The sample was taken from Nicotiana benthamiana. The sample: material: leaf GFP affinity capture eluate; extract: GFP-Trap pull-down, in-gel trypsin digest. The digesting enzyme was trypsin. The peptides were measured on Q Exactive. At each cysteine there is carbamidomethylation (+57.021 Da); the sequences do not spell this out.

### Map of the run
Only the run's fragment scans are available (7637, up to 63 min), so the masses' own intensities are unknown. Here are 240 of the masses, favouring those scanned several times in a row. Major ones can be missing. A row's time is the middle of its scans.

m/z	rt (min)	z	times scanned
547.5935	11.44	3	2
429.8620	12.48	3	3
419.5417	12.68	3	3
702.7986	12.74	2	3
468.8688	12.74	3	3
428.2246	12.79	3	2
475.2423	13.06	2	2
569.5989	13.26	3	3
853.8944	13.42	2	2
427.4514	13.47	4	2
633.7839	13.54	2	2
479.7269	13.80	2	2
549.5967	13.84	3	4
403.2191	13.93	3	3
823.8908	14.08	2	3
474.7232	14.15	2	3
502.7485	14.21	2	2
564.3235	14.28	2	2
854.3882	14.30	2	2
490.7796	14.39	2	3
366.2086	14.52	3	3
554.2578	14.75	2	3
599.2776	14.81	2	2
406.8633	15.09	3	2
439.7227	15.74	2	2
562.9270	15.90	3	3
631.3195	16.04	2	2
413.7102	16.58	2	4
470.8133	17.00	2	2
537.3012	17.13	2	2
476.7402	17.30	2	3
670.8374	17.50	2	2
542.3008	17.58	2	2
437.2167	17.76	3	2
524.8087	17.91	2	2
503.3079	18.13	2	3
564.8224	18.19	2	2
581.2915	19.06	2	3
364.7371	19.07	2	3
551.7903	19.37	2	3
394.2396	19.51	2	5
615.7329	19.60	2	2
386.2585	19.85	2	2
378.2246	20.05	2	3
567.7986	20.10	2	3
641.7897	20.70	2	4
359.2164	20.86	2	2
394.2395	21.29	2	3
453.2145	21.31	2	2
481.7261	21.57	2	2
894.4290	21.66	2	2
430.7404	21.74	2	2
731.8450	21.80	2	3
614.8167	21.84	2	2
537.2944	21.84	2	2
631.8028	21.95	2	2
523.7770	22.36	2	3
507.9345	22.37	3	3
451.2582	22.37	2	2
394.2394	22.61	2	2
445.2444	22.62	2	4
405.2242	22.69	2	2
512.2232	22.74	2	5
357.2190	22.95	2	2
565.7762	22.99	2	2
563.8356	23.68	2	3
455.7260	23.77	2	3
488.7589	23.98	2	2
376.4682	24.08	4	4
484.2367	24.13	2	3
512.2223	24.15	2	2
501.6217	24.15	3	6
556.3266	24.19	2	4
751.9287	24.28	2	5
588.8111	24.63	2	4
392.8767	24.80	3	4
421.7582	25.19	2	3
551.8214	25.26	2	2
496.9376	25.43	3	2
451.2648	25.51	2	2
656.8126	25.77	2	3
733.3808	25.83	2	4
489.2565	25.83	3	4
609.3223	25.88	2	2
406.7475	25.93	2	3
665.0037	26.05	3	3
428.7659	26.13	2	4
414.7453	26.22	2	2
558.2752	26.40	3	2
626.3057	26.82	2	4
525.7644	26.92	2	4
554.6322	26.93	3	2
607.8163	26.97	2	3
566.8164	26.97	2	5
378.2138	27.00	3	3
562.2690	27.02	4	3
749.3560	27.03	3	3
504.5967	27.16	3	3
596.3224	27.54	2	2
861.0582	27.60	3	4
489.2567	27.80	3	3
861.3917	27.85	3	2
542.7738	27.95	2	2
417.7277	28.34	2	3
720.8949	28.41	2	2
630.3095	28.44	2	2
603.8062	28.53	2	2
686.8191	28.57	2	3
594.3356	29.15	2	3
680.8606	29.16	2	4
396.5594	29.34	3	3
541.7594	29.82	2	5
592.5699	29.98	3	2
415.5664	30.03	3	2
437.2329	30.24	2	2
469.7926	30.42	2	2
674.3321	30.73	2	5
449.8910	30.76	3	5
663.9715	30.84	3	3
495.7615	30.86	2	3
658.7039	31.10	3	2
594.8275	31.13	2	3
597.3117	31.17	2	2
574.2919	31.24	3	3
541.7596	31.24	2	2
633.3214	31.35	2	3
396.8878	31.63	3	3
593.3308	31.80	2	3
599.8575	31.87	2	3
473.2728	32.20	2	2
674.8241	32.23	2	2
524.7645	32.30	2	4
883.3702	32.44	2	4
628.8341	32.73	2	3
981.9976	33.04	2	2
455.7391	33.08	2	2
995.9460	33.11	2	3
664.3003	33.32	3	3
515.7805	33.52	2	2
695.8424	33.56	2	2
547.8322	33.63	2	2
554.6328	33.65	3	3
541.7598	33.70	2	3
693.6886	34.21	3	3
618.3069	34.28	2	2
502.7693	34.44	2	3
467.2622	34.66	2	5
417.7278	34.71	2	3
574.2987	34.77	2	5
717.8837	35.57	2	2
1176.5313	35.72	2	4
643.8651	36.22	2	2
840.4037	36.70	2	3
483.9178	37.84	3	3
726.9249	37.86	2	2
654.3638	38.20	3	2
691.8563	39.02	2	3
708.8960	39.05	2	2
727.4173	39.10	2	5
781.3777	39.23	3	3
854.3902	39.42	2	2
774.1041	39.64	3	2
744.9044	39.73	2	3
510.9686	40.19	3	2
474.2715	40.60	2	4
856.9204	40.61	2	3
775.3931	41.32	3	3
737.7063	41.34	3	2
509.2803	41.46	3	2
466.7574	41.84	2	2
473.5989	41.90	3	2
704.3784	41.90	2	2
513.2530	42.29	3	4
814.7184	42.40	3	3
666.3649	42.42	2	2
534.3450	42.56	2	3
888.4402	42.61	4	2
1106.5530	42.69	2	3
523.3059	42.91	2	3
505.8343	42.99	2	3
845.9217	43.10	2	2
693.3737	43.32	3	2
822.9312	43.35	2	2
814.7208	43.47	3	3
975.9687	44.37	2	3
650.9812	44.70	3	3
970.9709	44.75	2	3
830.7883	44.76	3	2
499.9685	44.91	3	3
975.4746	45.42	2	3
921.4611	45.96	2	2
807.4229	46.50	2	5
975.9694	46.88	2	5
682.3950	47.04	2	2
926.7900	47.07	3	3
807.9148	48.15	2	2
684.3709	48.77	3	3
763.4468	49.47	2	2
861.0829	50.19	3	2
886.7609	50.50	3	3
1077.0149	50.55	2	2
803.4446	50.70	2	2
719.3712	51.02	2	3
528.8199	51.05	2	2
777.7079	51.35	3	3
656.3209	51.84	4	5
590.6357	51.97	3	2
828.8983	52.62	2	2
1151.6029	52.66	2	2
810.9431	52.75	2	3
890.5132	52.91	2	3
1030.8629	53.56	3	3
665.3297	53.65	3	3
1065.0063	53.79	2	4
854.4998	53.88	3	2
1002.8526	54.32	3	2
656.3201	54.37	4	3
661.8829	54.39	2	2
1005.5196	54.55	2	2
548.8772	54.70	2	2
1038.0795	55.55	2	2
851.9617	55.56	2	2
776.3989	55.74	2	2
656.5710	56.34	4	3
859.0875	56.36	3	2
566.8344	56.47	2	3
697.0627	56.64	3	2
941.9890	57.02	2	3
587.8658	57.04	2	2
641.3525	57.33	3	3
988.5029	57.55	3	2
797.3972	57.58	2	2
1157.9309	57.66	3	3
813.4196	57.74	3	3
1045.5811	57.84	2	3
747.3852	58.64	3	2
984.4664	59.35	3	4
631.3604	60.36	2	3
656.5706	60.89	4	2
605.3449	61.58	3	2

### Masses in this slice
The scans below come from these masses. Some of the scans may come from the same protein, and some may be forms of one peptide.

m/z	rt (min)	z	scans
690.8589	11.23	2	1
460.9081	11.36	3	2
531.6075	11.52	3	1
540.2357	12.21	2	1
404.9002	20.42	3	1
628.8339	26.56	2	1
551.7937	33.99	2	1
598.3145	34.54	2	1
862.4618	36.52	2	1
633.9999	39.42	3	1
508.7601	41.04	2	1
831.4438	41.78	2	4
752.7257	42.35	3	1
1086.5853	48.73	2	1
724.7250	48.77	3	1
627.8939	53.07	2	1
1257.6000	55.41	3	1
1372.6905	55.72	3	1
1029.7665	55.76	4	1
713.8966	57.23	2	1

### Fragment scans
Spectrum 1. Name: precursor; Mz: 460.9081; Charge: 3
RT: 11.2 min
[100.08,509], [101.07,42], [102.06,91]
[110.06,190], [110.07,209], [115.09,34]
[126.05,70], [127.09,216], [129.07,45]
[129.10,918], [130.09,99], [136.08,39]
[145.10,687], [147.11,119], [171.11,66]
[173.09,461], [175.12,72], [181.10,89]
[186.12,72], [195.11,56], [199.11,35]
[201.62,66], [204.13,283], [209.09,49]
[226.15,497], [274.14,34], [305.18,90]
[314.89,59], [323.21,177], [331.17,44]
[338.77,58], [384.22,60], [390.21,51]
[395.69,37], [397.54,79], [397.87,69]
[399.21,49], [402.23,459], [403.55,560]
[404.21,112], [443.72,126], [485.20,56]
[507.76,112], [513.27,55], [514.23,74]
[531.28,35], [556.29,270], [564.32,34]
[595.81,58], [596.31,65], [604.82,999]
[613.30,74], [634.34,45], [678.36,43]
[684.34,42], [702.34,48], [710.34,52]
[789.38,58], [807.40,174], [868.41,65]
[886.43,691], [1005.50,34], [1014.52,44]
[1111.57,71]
Candidate: ATPPKPSGNEPTGK
Confidence: confident
Other contenders: none found
From: ATP synthase subunit beta (LOC104229400, A0A1U7WK53, Nicotiana sylvestris)
Fragment annotation: y12(2+) 604.82, y1-H2O 129.10, y9 886.43, a2 145.10, y12(3+) 403.55, internal PK 226.15, b2 173.09, y4 402.23, y2 204.13, y11(2+) 556.29, internal PPK 323.21, y9(2+) 443.72, y1 147.11, y10(2+) 507.76, y1-NH3 130.09, imm(E) 102.06, y3 305.18, internal TP-H2O 181.10, y2-H2O 186.12, y11 1111.57, y4(2+) 201.62, internal TP-CO 171.11, y12-H2O(2+) 13C 596.31, y9-H2O 868.41, y4-H2O 384.22, y8 789.38, y12-H2O(2+) 595.81, internal PP 195.11, internal PSGNE 485.20, y5-H2O 513.27, y7 702.34, y10 1014.52, internal TP 199.11, y5 531.28

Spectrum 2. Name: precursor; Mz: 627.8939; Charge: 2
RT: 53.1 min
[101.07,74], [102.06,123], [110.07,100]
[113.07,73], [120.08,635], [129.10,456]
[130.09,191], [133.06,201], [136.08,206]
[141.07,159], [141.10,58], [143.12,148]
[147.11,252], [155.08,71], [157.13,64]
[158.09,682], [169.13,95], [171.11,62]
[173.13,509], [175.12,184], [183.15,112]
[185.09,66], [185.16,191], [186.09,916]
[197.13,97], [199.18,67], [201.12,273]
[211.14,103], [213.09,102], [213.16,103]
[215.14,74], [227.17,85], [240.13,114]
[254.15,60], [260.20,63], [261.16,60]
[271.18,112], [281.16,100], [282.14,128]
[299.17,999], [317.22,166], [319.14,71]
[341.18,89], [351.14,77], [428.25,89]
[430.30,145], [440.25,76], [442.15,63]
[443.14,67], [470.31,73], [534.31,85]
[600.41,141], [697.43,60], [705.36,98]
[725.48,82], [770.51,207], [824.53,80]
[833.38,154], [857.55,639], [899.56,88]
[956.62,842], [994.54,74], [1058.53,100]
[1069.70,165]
Candidate: NAIVSGLGLLGIK
Confidence: confident
Other contenders: none found
From: Uncharacterized protein LOC104213436 (LOC104213436, A0A1U7V4B5, Nicotiana sylvestris)
Fragment annotation: b3 299.17, b2 186.09, y10 956.62, a2 158.09, y9 857.55, y1-H2O 129.10, y1 147.11, y8 770.51, y1-NH3 130.09, internal IV-CO 185.16, y3 317.22, y11 1069.70, internal GL-CO 143.12, y4 430.30, y6 600.41, b3-NH3 282.14, a3 271.18, internal IV 213.16, b3-H2O 281.16, internal LL 227.17, internal LL-CO 199.18, y2 260.20, internal GL 171.11

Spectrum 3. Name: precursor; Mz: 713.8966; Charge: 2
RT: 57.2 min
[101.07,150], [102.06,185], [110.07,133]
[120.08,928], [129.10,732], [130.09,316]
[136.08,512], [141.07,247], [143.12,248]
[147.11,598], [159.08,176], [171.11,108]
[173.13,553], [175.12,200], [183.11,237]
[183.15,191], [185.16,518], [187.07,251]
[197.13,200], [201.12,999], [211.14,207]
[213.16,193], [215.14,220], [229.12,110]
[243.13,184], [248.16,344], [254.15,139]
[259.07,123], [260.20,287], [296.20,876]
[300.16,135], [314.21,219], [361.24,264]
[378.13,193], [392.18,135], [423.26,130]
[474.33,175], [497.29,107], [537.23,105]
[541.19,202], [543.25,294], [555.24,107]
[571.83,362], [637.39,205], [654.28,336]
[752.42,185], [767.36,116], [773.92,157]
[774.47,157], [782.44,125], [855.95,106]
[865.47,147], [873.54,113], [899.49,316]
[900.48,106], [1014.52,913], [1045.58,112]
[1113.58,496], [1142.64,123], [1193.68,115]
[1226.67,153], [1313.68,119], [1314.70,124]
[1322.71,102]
Candidate: LSLVDFDYLITK
Confidence: confident
Other contenders: none found
From: glutamate--tRNA ligase (LOC104240944, A0A1U7XT83, Nicotiana sylvestris)
Fragment annotation: b2 201.12, imm(F) 120.08, y8 1014.52, b3-H2O 296.20, y1-H2O 129.10, y1 147.11, a2 173.13, internal LV-CO 185.16, imm(Y) 136.08, y9 1113.58, y2 248.16, y7 899.49, y1-NH3 130.09, y3 361.24, b2-H2O 183.11, internal IT 215.14, b3 314.21, y5 637.39, internal DFDY 541.19, internal IT-H2O 197.13, internal LV 213.16, internal DFD 378.13, y6 752.42, y4 474.33, y10 1226.67, internal DYL 392.18

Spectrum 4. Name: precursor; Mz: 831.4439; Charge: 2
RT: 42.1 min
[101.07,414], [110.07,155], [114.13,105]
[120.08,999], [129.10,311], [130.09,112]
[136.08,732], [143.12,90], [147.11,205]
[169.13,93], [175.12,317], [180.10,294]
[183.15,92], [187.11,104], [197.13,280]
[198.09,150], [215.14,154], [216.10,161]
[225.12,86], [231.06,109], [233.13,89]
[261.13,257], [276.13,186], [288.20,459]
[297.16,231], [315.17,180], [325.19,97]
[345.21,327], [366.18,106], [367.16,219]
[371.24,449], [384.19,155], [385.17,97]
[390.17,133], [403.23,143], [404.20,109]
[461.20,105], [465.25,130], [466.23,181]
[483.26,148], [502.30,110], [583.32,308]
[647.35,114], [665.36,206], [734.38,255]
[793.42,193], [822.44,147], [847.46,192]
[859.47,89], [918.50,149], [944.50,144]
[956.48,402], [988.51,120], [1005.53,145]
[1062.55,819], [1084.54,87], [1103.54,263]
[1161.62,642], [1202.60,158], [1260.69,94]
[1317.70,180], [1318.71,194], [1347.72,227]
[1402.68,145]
Candidate: KSEGRVSSVSIEDIR
Confidence: probable
Other contenders: none found
From: Phosphatidylinositol/phosphatidylcholine transfer protein SFH8-like (LOC104217201, A0A1U7VL44, Nicotiana sylvestris)
Fragment annotation: y2 288.20, y1 175.12, y12 13C 1318.71, y12 1317.70, b4-H2O 384.19, prec-H2O(2+) 822.44, y3 403.23, b4-NH3 385.17, y11 1260.69

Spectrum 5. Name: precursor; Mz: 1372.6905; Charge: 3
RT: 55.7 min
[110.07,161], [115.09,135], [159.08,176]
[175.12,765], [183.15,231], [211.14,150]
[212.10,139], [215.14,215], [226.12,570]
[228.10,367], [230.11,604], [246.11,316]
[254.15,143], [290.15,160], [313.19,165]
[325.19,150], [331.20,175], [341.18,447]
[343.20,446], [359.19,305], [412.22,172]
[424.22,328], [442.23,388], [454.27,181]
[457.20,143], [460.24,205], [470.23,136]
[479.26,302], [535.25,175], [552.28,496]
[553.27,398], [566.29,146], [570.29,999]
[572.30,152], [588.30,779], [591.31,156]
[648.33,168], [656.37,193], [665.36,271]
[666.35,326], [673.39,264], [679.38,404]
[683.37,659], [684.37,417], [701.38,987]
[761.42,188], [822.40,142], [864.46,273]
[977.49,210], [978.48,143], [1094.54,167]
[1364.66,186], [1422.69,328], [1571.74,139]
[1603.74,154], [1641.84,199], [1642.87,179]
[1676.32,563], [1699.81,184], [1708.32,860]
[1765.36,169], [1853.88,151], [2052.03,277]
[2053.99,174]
Candidate: TGSITQIPILTM(+15.99)PNDDITHPTPDLTGYITEGQIYIDR
Confidence: probable
Other contenders: none found
From: Vacuolar proton pump subunit B (LOC104213056, A0A1U7VEK8, Nicotiana sylvestris)
Fragment annotation: b6-H2O 570.29, b7 701.38, b6 588.30, y1 175.12, b7-H2O 683.37, internal TQ 230.11, b4-H2O 341.18, internal ITQ 343.20, y5 679.38, b5-H2O 442.23, b3-H2O 228.10, y25(2+) 1422.69, y7-NH3(2+) 424.22, b3 246.11, b4 359.19, y18 2052.03, y7 864.46, a7 673.39, internal IP-CO 183.15, internal IT 215.14, b5 460.24, y14 1641.84, b26-H2O(2+) 1364.66, y30-NH3(2+) 1699.81, b2 159.08, a4 331.20, y9 1094.54, imm(H) 110.07, y2 290.15, internal ITQ-H2O 325.19, internal IP 211.14, y4 566.29, internal PN 212.10

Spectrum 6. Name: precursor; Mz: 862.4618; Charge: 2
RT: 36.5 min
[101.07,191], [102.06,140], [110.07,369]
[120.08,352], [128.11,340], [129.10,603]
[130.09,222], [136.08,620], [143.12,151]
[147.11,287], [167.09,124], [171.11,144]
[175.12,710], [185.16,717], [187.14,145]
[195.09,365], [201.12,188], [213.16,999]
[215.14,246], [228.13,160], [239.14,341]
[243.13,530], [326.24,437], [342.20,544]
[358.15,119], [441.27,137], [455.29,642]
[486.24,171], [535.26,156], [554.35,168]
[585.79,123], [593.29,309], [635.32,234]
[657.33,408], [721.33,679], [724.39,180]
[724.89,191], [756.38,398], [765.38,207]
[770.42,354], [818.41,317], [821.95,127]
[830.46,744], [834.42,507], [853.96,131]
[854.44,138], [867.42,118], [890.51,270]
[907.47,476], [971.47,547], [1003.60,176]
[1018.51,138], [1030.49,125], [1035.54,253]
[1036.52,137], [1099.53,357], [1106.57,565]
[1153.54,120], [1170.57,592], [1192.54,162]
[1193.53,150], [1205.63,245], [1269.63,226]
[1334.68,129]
Candidate: LVLEVAQHLGENM(+15.99)VR
Confidence: confident
Other contenders: none found
From: ATP synthase subunit beta (LOC104229400, A0A1U7WK53, Nicotiana sylvestris)
Fragment annotation: b2 213.16, prec-CH4SO(2+) 830.46, a2 185.16, y1 175.12, y6 721.33, b4 455.29, y10 1170.57, y10-CH4SO 1106.57, y8 971.47, internal VLE 342.20, internal LE 243.13, y7 834.42, y8-CH4SO 907.47, b3 326.24, y6-CH4SO 657.33, y13(2+) 756.38, imm(H) 110.07, y9 1099.53, y7-CH4SO 770.42, b8 890.51, y9-CH4SO 1035.54, internal LE-CO 215.14, y11-CH4SO 1205.63, y11(2+) 635.32, y11 1269.63, imm(Q) 101.07, y13-CH4SO(2+) 13C 724.89, y13-CH4SO(2+) 724.39, b9 1003.60, y8(2+) 486.24, b5 554.35, y4 535.26, internal VA-CO 143.12, internal VA 171.11, imm(E) 102.06, internal VLEV 441.27, y12-CH4SO 1334.68, y10(2+) 585.79, y10-NH3 1153.54

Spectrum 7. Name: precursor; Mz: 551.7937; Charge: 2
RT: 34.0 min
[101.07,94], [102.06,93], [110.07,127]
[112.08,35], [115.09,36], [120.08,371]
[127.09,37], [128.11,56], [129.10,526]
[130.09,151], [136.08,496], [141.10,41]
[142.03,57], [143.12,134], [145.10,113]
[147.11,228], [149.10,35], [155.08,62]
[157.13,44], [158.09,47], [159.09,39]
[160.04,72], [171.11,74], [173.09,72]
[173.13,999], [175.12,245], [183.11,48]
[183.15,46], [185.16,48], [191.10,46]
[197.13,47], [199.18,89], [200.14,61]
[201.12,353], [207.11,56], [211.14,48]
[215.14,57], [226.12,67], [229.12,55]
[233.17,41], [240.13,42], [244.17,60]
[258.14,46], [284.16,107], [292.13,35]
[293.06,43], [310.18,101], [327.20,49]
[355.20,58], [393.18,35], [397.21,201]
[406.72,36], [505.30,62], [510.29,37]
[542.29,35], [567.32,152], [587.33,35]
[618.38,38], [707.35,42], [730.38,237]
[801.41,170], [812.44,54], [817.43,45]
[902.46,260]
Candidate: SLTAYGISYK
Confidence: confident
Other contenders: none found
From: a variant or close relative of glycine--tRNA ligase (LOC104240647, A0A1U7XSA6, Nicotiana sylvestris)
Fragment annotation: a2 173.13, y1-H2O 129.10, imm(Y) 136.08, b2 201.12, y8 902.46, y6 730.38, y1 147.11, y3 397.21, y7 801.41, y5 567.32, y1-NH3 130.09, internal GI-CO 143.12, internal TA-CO 145.10, y5(2+) 284.16, y2 310.18, internal GI 171.11, internal TA 173.09, internal TA-H2O 155.08, b4-H2O 355.20, internal LT 215.14, b2-H2O 183.11, internal LT-H2O 197.13, y4 510.29, internal AYG 292.13, internal TAYG 393.18

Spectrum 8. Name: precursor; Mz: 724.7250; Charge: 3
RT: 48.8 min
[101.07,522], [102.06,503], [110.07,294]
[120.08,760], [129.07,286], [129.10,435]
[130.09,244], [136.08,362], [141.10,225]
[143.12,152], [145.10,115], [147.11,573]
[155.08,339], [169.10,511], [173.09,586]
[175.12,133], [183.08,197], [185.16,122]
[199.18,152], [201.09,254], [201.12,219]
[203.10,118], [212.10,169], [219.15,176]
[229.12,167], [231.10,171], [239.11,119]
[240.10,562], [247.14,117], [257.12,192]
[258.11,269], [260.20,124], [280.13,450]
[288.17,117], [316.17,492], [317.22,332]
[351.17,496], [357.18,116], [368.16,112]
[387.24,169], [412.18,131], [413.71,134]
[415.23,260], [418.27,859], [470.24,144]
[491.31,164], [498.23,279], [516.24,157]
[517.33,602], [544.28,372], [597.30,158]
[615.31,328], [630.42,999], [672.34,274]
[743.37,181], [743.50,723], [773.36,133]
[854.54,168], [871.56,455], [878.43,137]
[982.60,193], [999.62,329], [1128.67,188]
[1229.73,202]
Candidate: EAPAFVEQATEQQIIVTGIK
Confidence: possible
Other contenders: EAPAFVEQATEQQILVTGIK, possible
From: ATP synthase subunit beta (LOC104229400, A0A1U7WK53, Nicotiana sylvestris)
Fragment annotation for the leading candidate: y6 630.42, y4 418.27, imm(F) 120.08, y7 743.50, y5 517.33, a2 173.09, y1 147.11, internal EQ-H2O 240.10, imm(Q) 101.07, internal AP 169.10, a1 102.06, b4-H2O 351.17, internal PAF 316.17, y8 871.56, b3-H2O 280.13, y1-H2O 129.10, internal PAFVE 544.28, y3 317.22, y9 999.62, b6 615.31, b5-H2O 498.23, internal PAFVEQ 672.34, internal EQ 258.11, internal PAFV 415.23, b2 201.09, y1-NH3 130.09, internal AP-CO 141.10, y4-NH3(2+) 201.12, b2-H2O 183.08, y9-NH3 982.60, internal QQ 257.12, y10 1128.67, internal FV-CO 219.15, internal TE 231.10, y8-NH3 854.54, internal VE 229.12, y9-H2O(2+) 491.31, b6-H2O 597.30, y2 260.20, internal TE-CO 203.10, internal FV 247.14, internal VEQ 357.18

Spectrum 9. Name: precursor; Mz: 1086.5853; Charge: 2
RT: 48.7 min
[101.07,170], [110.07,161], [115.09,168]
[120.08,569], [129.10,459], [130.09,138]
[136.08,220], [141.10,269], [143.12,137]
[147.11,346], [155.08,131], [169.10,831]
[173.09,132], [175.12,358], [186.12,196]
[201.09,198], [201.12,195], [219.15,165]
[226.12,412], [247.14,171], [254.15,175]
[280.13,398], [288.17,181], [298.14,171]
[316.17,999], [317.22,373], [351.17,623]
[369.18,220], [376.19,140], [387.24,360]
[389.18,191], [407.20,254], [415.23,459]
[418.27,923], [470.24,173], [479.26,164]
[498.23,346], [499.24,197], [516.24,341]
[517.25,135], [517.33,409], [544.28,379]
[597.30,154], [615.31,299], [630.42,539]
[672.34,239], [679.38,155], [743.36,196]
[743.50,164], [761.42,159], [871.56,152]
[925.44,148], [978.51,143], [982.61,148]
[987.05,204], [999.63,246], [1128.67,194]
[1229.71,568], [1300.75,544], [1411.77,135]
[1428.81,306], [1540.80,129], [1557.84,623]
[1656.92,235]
Candidate: EAPAFVEQATEQQIIVTGIK
Confidence: possible
Other contenders: EAPAFVEQATEQQILVTGIK, possible
From: ATP synthase subunit beta (LOC104229400, A0A1U7WK53, Nicotiana sylvestris)
Fragment annotation for the leading candidate: internal PAF 316.17, y4 418.27, internal AP 169.10, b4-H2O 351.17, y14 1557.84, imm(F) 120.08, y11 1229.71, y12 1300.75, y6 630.42, y1-H2O 129.10, internal PAFV 415.23, y5 517.33, b3-H2O 280.13, internal PAFVE 544.28, y3 317.22, y1 147.11, b5-H2O 498.23, b5 516.24, y13 1428.81, b6 615.31, internal AP-CO 141.10, y9 999.63, internal PAFVEQ 672.34, y15 1656.92, b4 369.18, b2 201.09, internal VT 201.12, y10 1128.67, internal FV 247.14, b3 298.14, imm(Q) 101.07, internal FV-CO 219.15, y7 743.50, b6-H2O 597.30, y8 871.56, b9-H2O 925.44, y9-NH3 982.61, internal FVE 376.19, y1-NH3 130.09, y13-NH3 1411.77, a2 173.09, y14-NH3 1540.80

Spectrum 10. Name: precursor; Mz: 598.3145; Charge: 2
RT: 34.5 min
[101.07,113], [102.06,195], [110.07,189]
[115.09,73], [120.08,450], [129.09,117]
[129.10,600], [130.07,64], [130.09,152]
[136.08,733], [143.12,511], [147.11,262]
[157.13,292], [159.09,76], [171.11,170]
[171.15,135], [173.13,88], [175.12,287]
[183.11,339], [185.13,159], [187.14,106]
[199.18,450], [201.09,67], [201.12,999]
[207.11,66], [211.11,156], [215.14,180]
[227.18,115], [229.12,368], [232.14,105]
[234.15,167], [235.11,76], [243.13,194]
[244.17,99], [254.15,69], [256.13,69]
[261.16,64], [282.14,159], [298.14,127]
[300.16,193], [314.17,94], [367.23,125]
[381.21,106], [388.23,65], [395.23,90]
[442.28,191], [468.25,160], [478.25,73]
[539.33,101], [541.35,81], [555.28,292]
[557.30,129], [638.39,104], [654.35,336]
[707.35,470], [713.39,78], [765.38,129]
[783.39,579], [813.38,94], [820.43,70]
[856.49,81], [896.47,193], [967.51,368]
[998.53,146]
Candidate: EVAIEVSSFSK
Confidence: confident
Other contenders: none found
From: LL-diaminopimelate aminotransferase, chloroplastic (LOC104245927, A0A1U7YA11, Nicotiana sylvestris)
Fragment annotation: a2 201.12, y1-H2O 129.10, y7 783.39, internal VA-CO 143.12, imm(F) 120.08, b2 229.12, y9 967.51, y6 654.35, internal AI-CO 157.13, y5 555.28, y1 147.11, a1 102.06, internal IE 243.13, y8 896.47, b3 300.16, internal IE-CO 215.14, internal VA 171.11, y2 234.15, y4 468.25, internal AI 185.13, b3-H2O 282.14, b2-H2O 211.11, y1-NH3 130.09, y7-H2O 765.38, y3 381.21, internal AIE 314.17, b4-H2O 395.23, internal SF 235.11, internal SF-CO 207.11

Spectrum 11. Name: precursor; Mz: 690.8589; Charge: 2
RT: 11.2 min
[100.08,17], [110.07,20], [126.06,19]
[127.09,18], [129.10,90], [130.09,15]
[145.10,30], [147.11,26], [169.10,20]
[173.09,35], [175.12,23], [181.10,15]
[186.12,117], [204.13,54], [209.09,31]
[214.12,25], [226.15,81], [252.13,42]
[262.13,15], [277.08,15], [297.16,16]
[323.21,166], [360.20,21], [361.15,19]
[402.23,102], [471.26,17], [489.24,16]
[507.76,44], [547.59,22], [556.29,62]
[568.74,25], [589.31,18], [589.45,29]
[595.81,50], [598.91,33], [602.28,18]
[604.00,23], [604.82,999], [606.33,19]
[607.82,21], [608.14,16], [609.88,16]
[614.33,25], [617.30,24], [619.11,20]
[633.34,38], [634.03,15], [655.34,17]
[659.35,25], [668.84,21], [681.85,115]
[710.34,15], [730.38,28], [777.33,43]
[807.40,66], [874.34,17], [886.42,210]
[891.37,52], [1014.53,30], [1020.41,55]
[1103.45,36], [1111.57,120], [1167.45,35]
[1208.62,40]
Same neutral mass as scan 1, in a different charge state and at about the same time. Recurring here: that scan's y2, y4, y9, y10, y10(2+), y11, y11(2+) and y12(2+).
Candidate: ATPPKPSGNEPTGK
Confidence: confident
Other contenders: none found
From: ATP synthase subunit beta (LOC104229400, A0A1U7WK53, Nicotiana sylvestris)
Fragment annotation: y12(2+) 604.82, y9 886.42, internal PPK 323.21, y11 1111.57, y2-H2O 186.12, prec-H2O(2+) 681.85, y4 402.23, y1-H2O 129.10, internal PK 226.15, y11(2+) 556.29, y2 204.13, y12-H2O(2+) 595.81, y10(2+) 507.76, b3-H2O 252.13, y12 1208.62, b2 173.09, a2 145.10, y10 1014.53, y1 147.11, y13(2+) 655.34, y1-NH3 130.09

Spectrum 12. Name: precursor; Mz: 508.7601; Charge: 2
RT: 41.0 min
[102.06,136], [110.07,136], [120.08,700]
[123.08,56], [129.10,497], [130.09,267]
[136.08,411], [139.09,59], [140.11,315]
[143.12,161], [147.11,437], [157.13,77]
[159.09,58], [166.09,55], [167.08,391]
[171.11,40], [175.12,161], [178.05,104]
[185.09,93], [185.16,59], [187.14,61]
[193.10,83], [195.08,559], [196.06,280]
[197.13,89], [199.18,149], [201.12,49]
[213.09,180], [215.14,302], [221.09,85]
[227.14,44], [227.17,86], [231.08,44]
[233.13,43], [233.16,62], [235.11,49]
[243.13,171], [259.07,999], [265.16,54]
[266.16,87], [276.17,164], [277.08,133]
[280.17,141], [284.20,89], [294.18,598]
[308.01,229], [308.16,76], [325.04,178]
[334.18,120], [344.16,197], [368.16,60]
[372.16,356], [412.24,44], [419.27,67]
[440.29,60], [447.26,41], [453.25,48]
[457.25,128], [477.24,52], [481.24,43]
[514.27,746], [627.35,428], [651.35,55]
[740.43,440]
Candidate: EM(+15.99)LLGYFK
Confidence: confident
Other contenders: none found
From: Probable glutathione S-transferase (LOC104226045, A0A1U7WPP9, Nicotiana sylvestris)
Fragment annotation: b2-H2O 259.07, y4 514.27, imm(F) 120.08, y2 294.18, y1-H2O 129.10, y6 740.43, y1 147.11, y5 627.35, imm(Y) 136.08, b3-H2O 372.16, y1-NH3 130.09, b2-CH4SO 213.09, y2-H2O 276.17, internal LG-CO 143.12, internal LL-CO 199.18, a1 102.06, b2 277.08, y3 457.25, internal LGY 334.18, internal LLG 284.20, internal LL 227.17, internal GY 221.09, internal GY-CO 193.10, internal GYF 368.16, internal LGYF 481.24, internal LLGY 447.26, internal LG 171.11

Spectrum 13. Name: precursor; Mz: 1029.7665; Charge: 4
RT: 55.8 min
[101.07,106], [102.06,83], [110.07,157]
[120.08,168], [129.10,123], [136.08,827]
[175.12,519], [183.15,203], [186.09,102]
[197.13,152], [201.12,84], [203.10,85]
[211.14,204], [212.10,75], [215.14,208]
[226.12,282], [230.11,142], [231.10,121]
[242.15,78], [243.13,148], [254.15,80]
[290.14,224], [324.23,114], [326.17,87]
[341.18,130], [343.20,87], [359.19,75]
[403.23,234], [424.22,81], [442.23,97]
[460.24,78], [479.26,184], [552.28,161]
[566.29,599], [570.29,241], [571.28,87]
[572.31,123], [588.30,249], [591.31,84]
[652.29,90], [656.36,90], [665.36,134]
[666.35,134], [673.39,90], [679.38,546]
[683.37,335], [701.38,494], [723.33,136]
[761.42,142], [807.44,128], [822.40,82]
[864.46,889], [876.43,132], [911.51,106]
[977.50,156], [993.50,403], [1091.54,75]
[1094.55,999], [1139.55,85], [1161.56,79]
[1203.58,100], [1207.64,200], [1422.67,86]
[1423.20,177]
The same neutral mass as scan 5, at another charge and at about the same time. Shared peaks include scan 5's b7, y1, y2, y4, y5, y7, y9 and y25(2+).
Candidate: TGSITQIPILTM(+15.99)PNDDITHPTPDLTGYITEGQIYIDR
Confidence: probable
Other contenders: none found
From: Vacuolar proton pump subunit B (LOC104213056, A0A1U7VEK8, Nicotiana sylvestris)
Fragment annotation: y9 1094.55, y7 864.46, imm(Y) 136.08, y4 566.29, y5 679.38, y1 175.12, b7 701.38, y8 993.50, b7-H2O 683.37, b6 588.30, b6-H2O 570.29, y3 403.23, y2 290.14, internal IT 215.14, internal IP 211.14, internal IP-CO 183.15, y10 1207.64, imm(H) 110.07, internal IT-H2O 197.13, internal TQ 230.11, b4-H2O 341.18, y6 807.44, internal PILTM(+15.99) 572.31, internal TE 231.10, internal IPI 324.23, b9 911.51, imm(Q) 101.07, internal GQ 186.09, b5-H2O 442.23, a7 673.39, internal ITQ 343.20, internal PDL 326.17, y25(2+) 1422.67, internal TE-CO 203.10, internal SI 201.12, imm(E) 102.06, y7-NH3(2+) 424.22, b5 460.24, internal QI 242.15, internal PN 212.10, b4 359.19

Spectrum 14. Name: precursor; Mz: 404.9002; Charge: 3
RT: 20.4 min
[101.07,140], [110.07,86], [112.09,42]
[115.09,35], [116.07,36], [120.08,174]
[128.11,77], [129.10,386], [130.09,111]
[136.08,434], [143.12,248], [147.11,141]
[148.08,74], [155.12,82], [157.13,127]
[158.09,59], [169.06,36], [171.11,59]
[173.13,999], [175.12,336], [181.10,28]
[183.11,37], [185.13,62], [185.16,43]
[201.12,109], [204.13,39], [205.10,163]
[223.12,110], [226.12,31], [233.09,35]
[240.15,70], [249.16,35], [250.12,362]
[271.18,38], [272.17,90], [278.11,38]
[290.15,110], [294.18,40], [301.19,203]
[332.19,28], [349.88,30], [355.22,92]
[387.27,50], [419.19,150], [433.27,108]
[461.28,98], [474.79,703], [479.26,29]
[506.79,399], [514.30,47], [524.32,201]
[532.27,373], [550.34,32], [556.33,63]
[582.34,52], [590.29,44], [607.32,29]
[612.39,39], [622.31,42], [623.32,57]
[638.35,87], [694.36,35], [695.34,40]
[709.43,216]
Candidate: TVM(+15.99)RPPQVLR
Confidence: confident
Other contenders: none found
From: Eukaryotic translation initiation factor 2 subunit beta (LOC104244411, A0A1U7YH27, Nicotiana sylvestris)
Fragment annotation: a2 173.13, y8-CH4SO(2+) 474.79, y8(2+) 506.79, y1 175.12, y6 709.43, y9-CH4SO(2+) 524.32, imm(Q) 101.07, b2 201.12, y7(2+) 433.27, y6(2+) 355.22, y9(2+) 556.33, y1-NH3 158.09, y3 387.27, imm(R-NH3) 112.09, y5 612.39, y2-NH3 271.18, b2-H2O 183.11

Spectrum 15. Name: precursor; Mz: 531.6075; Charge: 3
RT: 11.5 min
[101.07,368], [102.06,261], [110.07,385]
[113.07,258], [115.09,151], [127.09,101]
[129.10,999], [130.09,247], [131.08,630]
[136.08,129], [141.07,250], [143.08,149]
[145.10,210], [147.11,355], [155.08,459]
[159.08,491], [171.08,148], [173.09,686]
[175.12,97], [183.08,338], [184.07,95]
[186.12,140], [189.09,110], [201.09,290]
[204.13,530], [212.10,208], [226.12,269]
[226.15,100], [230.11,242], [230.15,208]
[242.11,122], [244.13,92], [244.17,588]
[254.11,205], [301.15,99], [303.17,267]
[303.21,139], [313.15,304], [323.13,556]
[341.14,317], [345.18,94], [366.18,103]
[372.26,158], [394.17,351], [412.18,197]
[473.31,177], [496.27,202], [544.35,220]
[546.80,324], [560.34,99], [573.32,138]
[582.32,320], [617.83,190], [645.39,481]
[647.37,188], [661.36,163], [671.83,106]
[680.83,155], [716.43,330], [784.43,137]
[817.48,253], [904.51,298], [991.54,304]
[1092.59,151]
Candidate: unassigned

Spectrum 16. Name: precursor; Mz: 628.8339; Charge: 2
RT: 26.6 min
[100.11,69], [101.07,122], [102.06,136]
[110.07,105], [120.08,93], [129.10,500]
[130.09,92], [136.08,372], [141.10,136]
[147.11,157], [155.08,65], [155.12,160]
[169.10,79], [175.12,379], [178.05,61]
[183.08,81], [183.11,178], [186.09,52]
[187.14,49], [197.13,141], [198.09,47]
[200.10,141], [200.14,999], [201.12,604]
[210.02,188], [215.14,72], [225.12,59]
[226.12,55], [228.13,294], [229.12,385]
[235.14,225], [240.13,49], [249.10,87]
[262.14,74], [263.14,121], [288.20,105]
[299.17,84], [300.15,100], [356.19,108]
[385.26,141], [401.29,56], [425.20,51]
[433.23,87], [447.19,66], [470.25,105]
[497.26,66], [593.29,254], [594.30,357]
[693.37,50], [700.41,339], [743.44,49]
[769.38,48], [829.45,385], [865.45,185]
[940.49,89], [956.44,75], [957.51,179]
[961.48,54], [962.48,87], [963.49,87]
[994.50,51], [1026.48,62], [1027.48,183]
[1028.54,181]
Candidate: no peptide assigned

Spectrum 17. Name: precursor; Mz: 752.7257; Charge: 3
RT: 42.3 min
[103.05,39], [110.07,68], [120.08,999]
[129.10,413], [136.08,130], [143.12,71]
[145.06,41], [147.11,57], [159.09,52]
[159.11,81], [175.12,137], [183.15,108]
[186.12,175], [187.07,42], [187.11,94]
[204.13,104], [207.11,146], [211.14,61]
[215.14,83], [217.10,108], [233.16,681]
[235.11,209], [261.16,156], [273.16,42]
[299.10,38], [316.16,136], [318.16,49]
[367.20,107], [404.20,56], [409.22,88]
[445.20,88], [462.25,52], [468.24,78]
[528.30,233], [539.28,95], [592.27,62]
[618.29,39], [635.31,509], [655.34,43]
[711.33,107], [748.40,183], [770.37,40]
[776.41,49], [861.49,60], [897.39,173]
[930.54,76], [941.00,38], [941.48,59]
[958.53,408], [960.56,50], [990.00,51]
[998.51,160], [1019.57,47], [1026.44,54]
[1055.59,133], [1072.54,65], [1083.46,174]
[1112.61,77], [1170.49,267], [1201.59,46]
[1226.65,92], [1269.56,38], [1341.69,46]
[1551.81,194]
Candidate: IFN(+0.98)GSGKPIDNGPPILPEAYR
Confidence: confident
Other contenders: none found
From: Vacuolar proton pump subunit B (LOC104213056, A0A1U7VEK8, Nicotiana sylvestris)
Fragment annotation: imm(F) 120.08, a2 233.16, y5 635.31, y8 958.53, y9(2+) 528.30, internal AY 235.11, y14 1551.81, y6 748.40, internal GK 186.12, y19(2+) 998.51, b2 261.16, internal AY-CO 207.11, y1 175.12, y9 1055.59, imm(Y) 136.08, internal PI-CO 183.15, y11 1226.65, y3 409.22, y10 1112.61, internal PI 211.14, y7 861.49, y19-NH3(2+) 990.00, y14(2+) 776.41, y5(2+) 318.16, y12 1341.69, b12 1201.59, internal SGK 273.16, internal GS 145.06, y5-NH3 618.29, y18(2+) 941.00

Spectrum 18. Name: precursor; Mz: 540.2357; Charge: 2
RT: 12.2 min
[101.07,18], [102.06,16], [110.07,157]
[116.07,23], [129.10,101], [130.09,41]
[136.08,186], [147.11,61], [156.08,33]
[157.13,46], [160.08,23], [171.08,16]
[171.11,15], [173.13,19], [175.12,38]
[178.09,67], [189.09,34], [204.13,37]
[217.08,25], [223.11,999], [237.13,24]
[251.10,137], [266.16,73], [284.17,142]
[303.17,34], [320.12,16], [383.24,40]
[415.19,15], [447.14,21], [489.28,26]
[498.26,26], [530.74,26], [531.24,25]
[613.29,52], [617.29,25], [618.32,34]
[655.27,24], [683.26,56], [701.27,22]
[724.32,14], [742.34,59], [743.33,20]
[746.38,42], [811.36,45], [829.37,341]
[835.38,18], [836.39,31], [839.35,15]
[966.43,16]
Candidate: SYSEDDVHK
Confidence: confident
Other contenders: none found
From: YTH domain-containing family protein (LOC104216148, A0A1U7VRD4, Nicotiana sylvestris)
Fragment annotation: a2 223.11, y7 829.37, imm(Y) 136.08, imm(H) 110.07, y2 284.17, b2 251.10, y1-H2O 129.10, y2-H2O 266.16, y1 147.11, y6 742.34, y5 613.29, y7-H2O 811.36, y1-NH3 130.09, y3 383.24, internal SE-CO 189.09, y4 498.26, internal SE 217.08, internal VH 237.13, internal SEDD 447.14, b3-H2O 320.12, imm(E) 102.06, y7(2+) 415.19, y6-H2O 724.32

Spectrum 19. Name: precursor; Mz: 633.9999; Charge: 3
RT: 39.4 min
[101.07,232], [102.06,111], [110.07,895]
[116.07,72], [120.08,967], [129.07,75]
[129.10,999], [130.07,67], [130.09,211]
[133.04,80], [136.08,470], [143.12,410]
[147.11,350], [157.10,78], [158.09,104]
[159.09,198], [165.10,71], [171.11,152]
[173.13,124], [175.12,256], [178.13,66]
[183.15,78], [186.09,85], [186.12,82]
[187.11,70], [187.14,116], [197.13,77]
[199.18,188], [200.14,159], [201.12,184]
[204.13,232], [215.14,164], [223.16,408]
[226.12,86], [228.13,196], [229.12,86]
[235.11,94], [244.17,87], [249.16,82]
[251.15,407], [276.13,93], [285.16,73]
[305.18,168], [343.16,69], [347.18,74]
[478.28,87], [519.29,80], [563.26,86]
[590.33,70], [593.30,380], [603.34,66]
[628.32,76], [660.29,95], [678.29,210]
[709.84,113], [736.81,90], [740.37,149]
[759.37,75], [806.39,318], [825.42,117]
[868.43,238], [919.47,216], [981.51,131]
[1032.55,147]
Candidate: HLNLDFQLIKDEETGK
Confidence: confident
Other contenders: none found
From: 60S ribosomal protein L9-1 (LOC104248939, A0A1U7YNN3, Nicotiana sylvestris)
Fragment annotation: y1-H2O 129.10, imm(F) 120.08, imm(H) 110.07, a2 223.16, b2 251.15, b5 593.30, y1 147.11, y7 806.39, b7 868.43, imm(Q) 101.07, y2 204.13, y8 919.47, y1-NH3 130.09, y6 678.29, internal LN 228.13, internal LD-CO 201.12, y3 305.18, internal LN-CO 200.14, b6 740.37, y9 1032.55, b8 981.51, y14(2+) 825.42, imm(E) 102.06, y6-H2O 660.29, internal FQ 276.13, b4 478.28, y5 563.26, internal LD 229.12, y2-H2O 186.12, prec-NH3(3+) 628.32, b3-H2O 347.18, y2-NH3 187.11, internal NLD 343.16, b10-NH3(2+) 603.34

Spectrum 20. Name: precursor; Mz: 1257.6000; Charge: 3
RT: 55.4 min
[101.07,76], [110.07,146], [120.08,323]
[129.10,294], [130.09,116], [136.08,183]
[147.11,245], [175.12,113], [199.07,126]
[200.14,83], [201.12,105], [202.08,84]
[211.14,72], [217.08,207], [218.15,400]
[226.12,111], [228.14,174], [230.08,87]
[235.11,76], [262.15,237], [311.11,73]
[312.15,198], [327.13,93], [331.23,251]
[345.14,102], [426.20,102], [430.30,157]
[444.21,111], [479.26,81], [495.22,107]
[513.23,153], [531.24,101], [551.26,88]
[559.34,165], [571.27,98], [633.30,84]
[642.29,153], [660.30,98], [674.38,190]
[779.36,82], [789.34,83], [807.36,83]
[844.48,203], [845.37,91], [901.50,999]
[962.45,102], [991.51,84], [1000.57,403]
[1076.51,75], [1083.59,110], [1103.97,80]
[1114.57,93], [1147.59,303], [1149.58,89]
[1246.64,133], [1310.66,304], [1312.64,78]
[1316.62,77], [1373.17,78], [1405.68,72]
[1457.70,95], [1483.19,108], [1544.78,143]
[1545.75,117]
Candidate: ESINSFQGVLDGKYDDLSEQSFYM(+15.99)VGGIDEVIAK with an M+1 precursor
Confidence: probable
Other contenders: none found
From: ATP synthase subunit beta (LOC104229400, A0A1U7WK53, Nicotiana sylvestris)
Fragment annotation: y9 901.50, y10 1000.57, y2 218.15, imm(F) 120.08, y12 1310.66, y11 1147.59, y1-H2O 129.10, y3 331.23, y1 147.11, b2 217.08, y8 844.48, b3-H2O 312.15, y6 674.38, imm(Y) 136.08, internal IN 228.14, y5 559.34, y4 430.30, b5-H2O 513.23, y14 1544.78, b2-H2O 199.07, y1-NH3 130.09, b4 444.21, y2-NH3 201.12, b4-H2O 426.20, b9 962.45, internal SEQ 345.14, b5 531.24, b6-H2O 660.30, internal SEQ-H2O 327.13, b8-H2O 845.37, internal NS 202.08, y2-H2O 200.14, b7-NH3 789.34, imm(Q) 101.07, internal SF 235.11, internal YM(+15.99) 311.11

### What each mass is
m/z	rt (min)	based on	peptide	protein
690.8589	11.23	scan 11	ATPPKPSGNEPTGK	ATP synthase subunit beta (A0A1U7WK53)
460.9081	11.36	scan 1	ATPPKPSGNEPTGK	ATP synthase subunit beta (A0A1U7WK53)
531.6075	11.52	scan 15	unknown	-
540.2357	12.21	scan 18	SYSEDDVHK	YTH domain-containing family protein (A0A1U7VRD4)
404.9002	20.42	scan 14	TVM(+15.99)RPPQVLR	Eukaryotic translation initiation factor 2 subunit beta (A0A1U7YH27)
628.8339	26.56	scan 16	unknown	-
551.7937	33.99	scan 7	SLTAYGISYK	a variant or close relative of glycine--tRNA ligase (A0A1U7XSA6)
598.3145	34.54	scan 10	EVAIEVSSFSK	LL-diaminopimelate aminotransferase, chloroplastic (A0A1U7YA11)
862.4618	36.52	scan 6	LVLEVAQHLGENM(+15.99)VR	ATP synthase subunit beta (A0A1U7WK53)
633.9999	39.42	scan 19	HLNLDFQLIKDEETGK	60S ribosomal protein L9-1 (A0A1U7YNN3)
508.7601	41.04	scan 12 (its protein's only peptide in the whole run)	EM(+15.99)LLGYFK	Probable glutathione S-transferase (A0A1U7WPP9) (rests on one peptide)
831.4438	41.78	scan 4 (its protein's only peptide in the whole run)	KSEGRVSSVSIEDIR	Phosphatidylinositol/phosphatidylcholine transfer protein SFH8-like (A0A1U7VL44) (rests on one peptide)
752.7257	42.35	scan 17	IFN(+0.98)GSGKPIDNGPPILPEAYR	Vacuolar proton pump subunit B (A0A1U7VEK8)
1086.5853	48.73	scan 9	EAPAFVEQATEQQIIVTGIK (I or L uncertain)	ATP synthase subunit beta (A0A1U7WK53)
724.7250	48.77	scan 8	EAPAFVEQATEQQIIVTGIK (I or L uncertain)	ATP synthase subunit beta (A0A1U7WK53)
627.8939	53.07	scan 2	NAIVSGLGLLGIK	Uncharacterized protein LOC104213436 (A0A1U7V4B5)
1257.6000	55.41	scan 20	ESINSFQGVLDGKYDDLSEQSFYM(+15.99)VGGIDEVIAK with an M+1 precursor	ATP synthase subunit beta (A0A1U7WK53)
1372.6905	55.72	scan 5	TGSITQIPILTM(+15.99)PNDDITHPTPDLTGYITEGQIYIDR	Vacuolar proton pump subunit B (A0A1U7VEK8)
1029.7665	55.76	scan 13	TGSITQIPILTM(+15.99)PNDDITHPTPDLTGYITEGQIYIDR	Vacuolar proton pump subunit B (A0A1U7VEK8)
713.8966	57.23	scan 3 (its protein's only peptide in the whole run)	LSLVDFDYLITK	glutamate--tRNA ligase (A0A1U7XT83) (rests on one peptide)

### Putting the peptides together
- Scans 1, 6, 8, 9, 11 and 20: 4 peptides of ATP synthase subunit beta (LOC104229400, A0A1U7WK53, Nicotiana sylvestris). These scans cover residues 61-74, 120-134, 194-213 and 513-546 of its 556 residues.
- Scans 5, 13 and 17: 2 peptides of Vacuolar proton pump subunit B (LOC104213056, A0A1U7VEK8, Nicotiana sylvestris). These scans cover residues 105-125 and 323-359 of its 488 residues.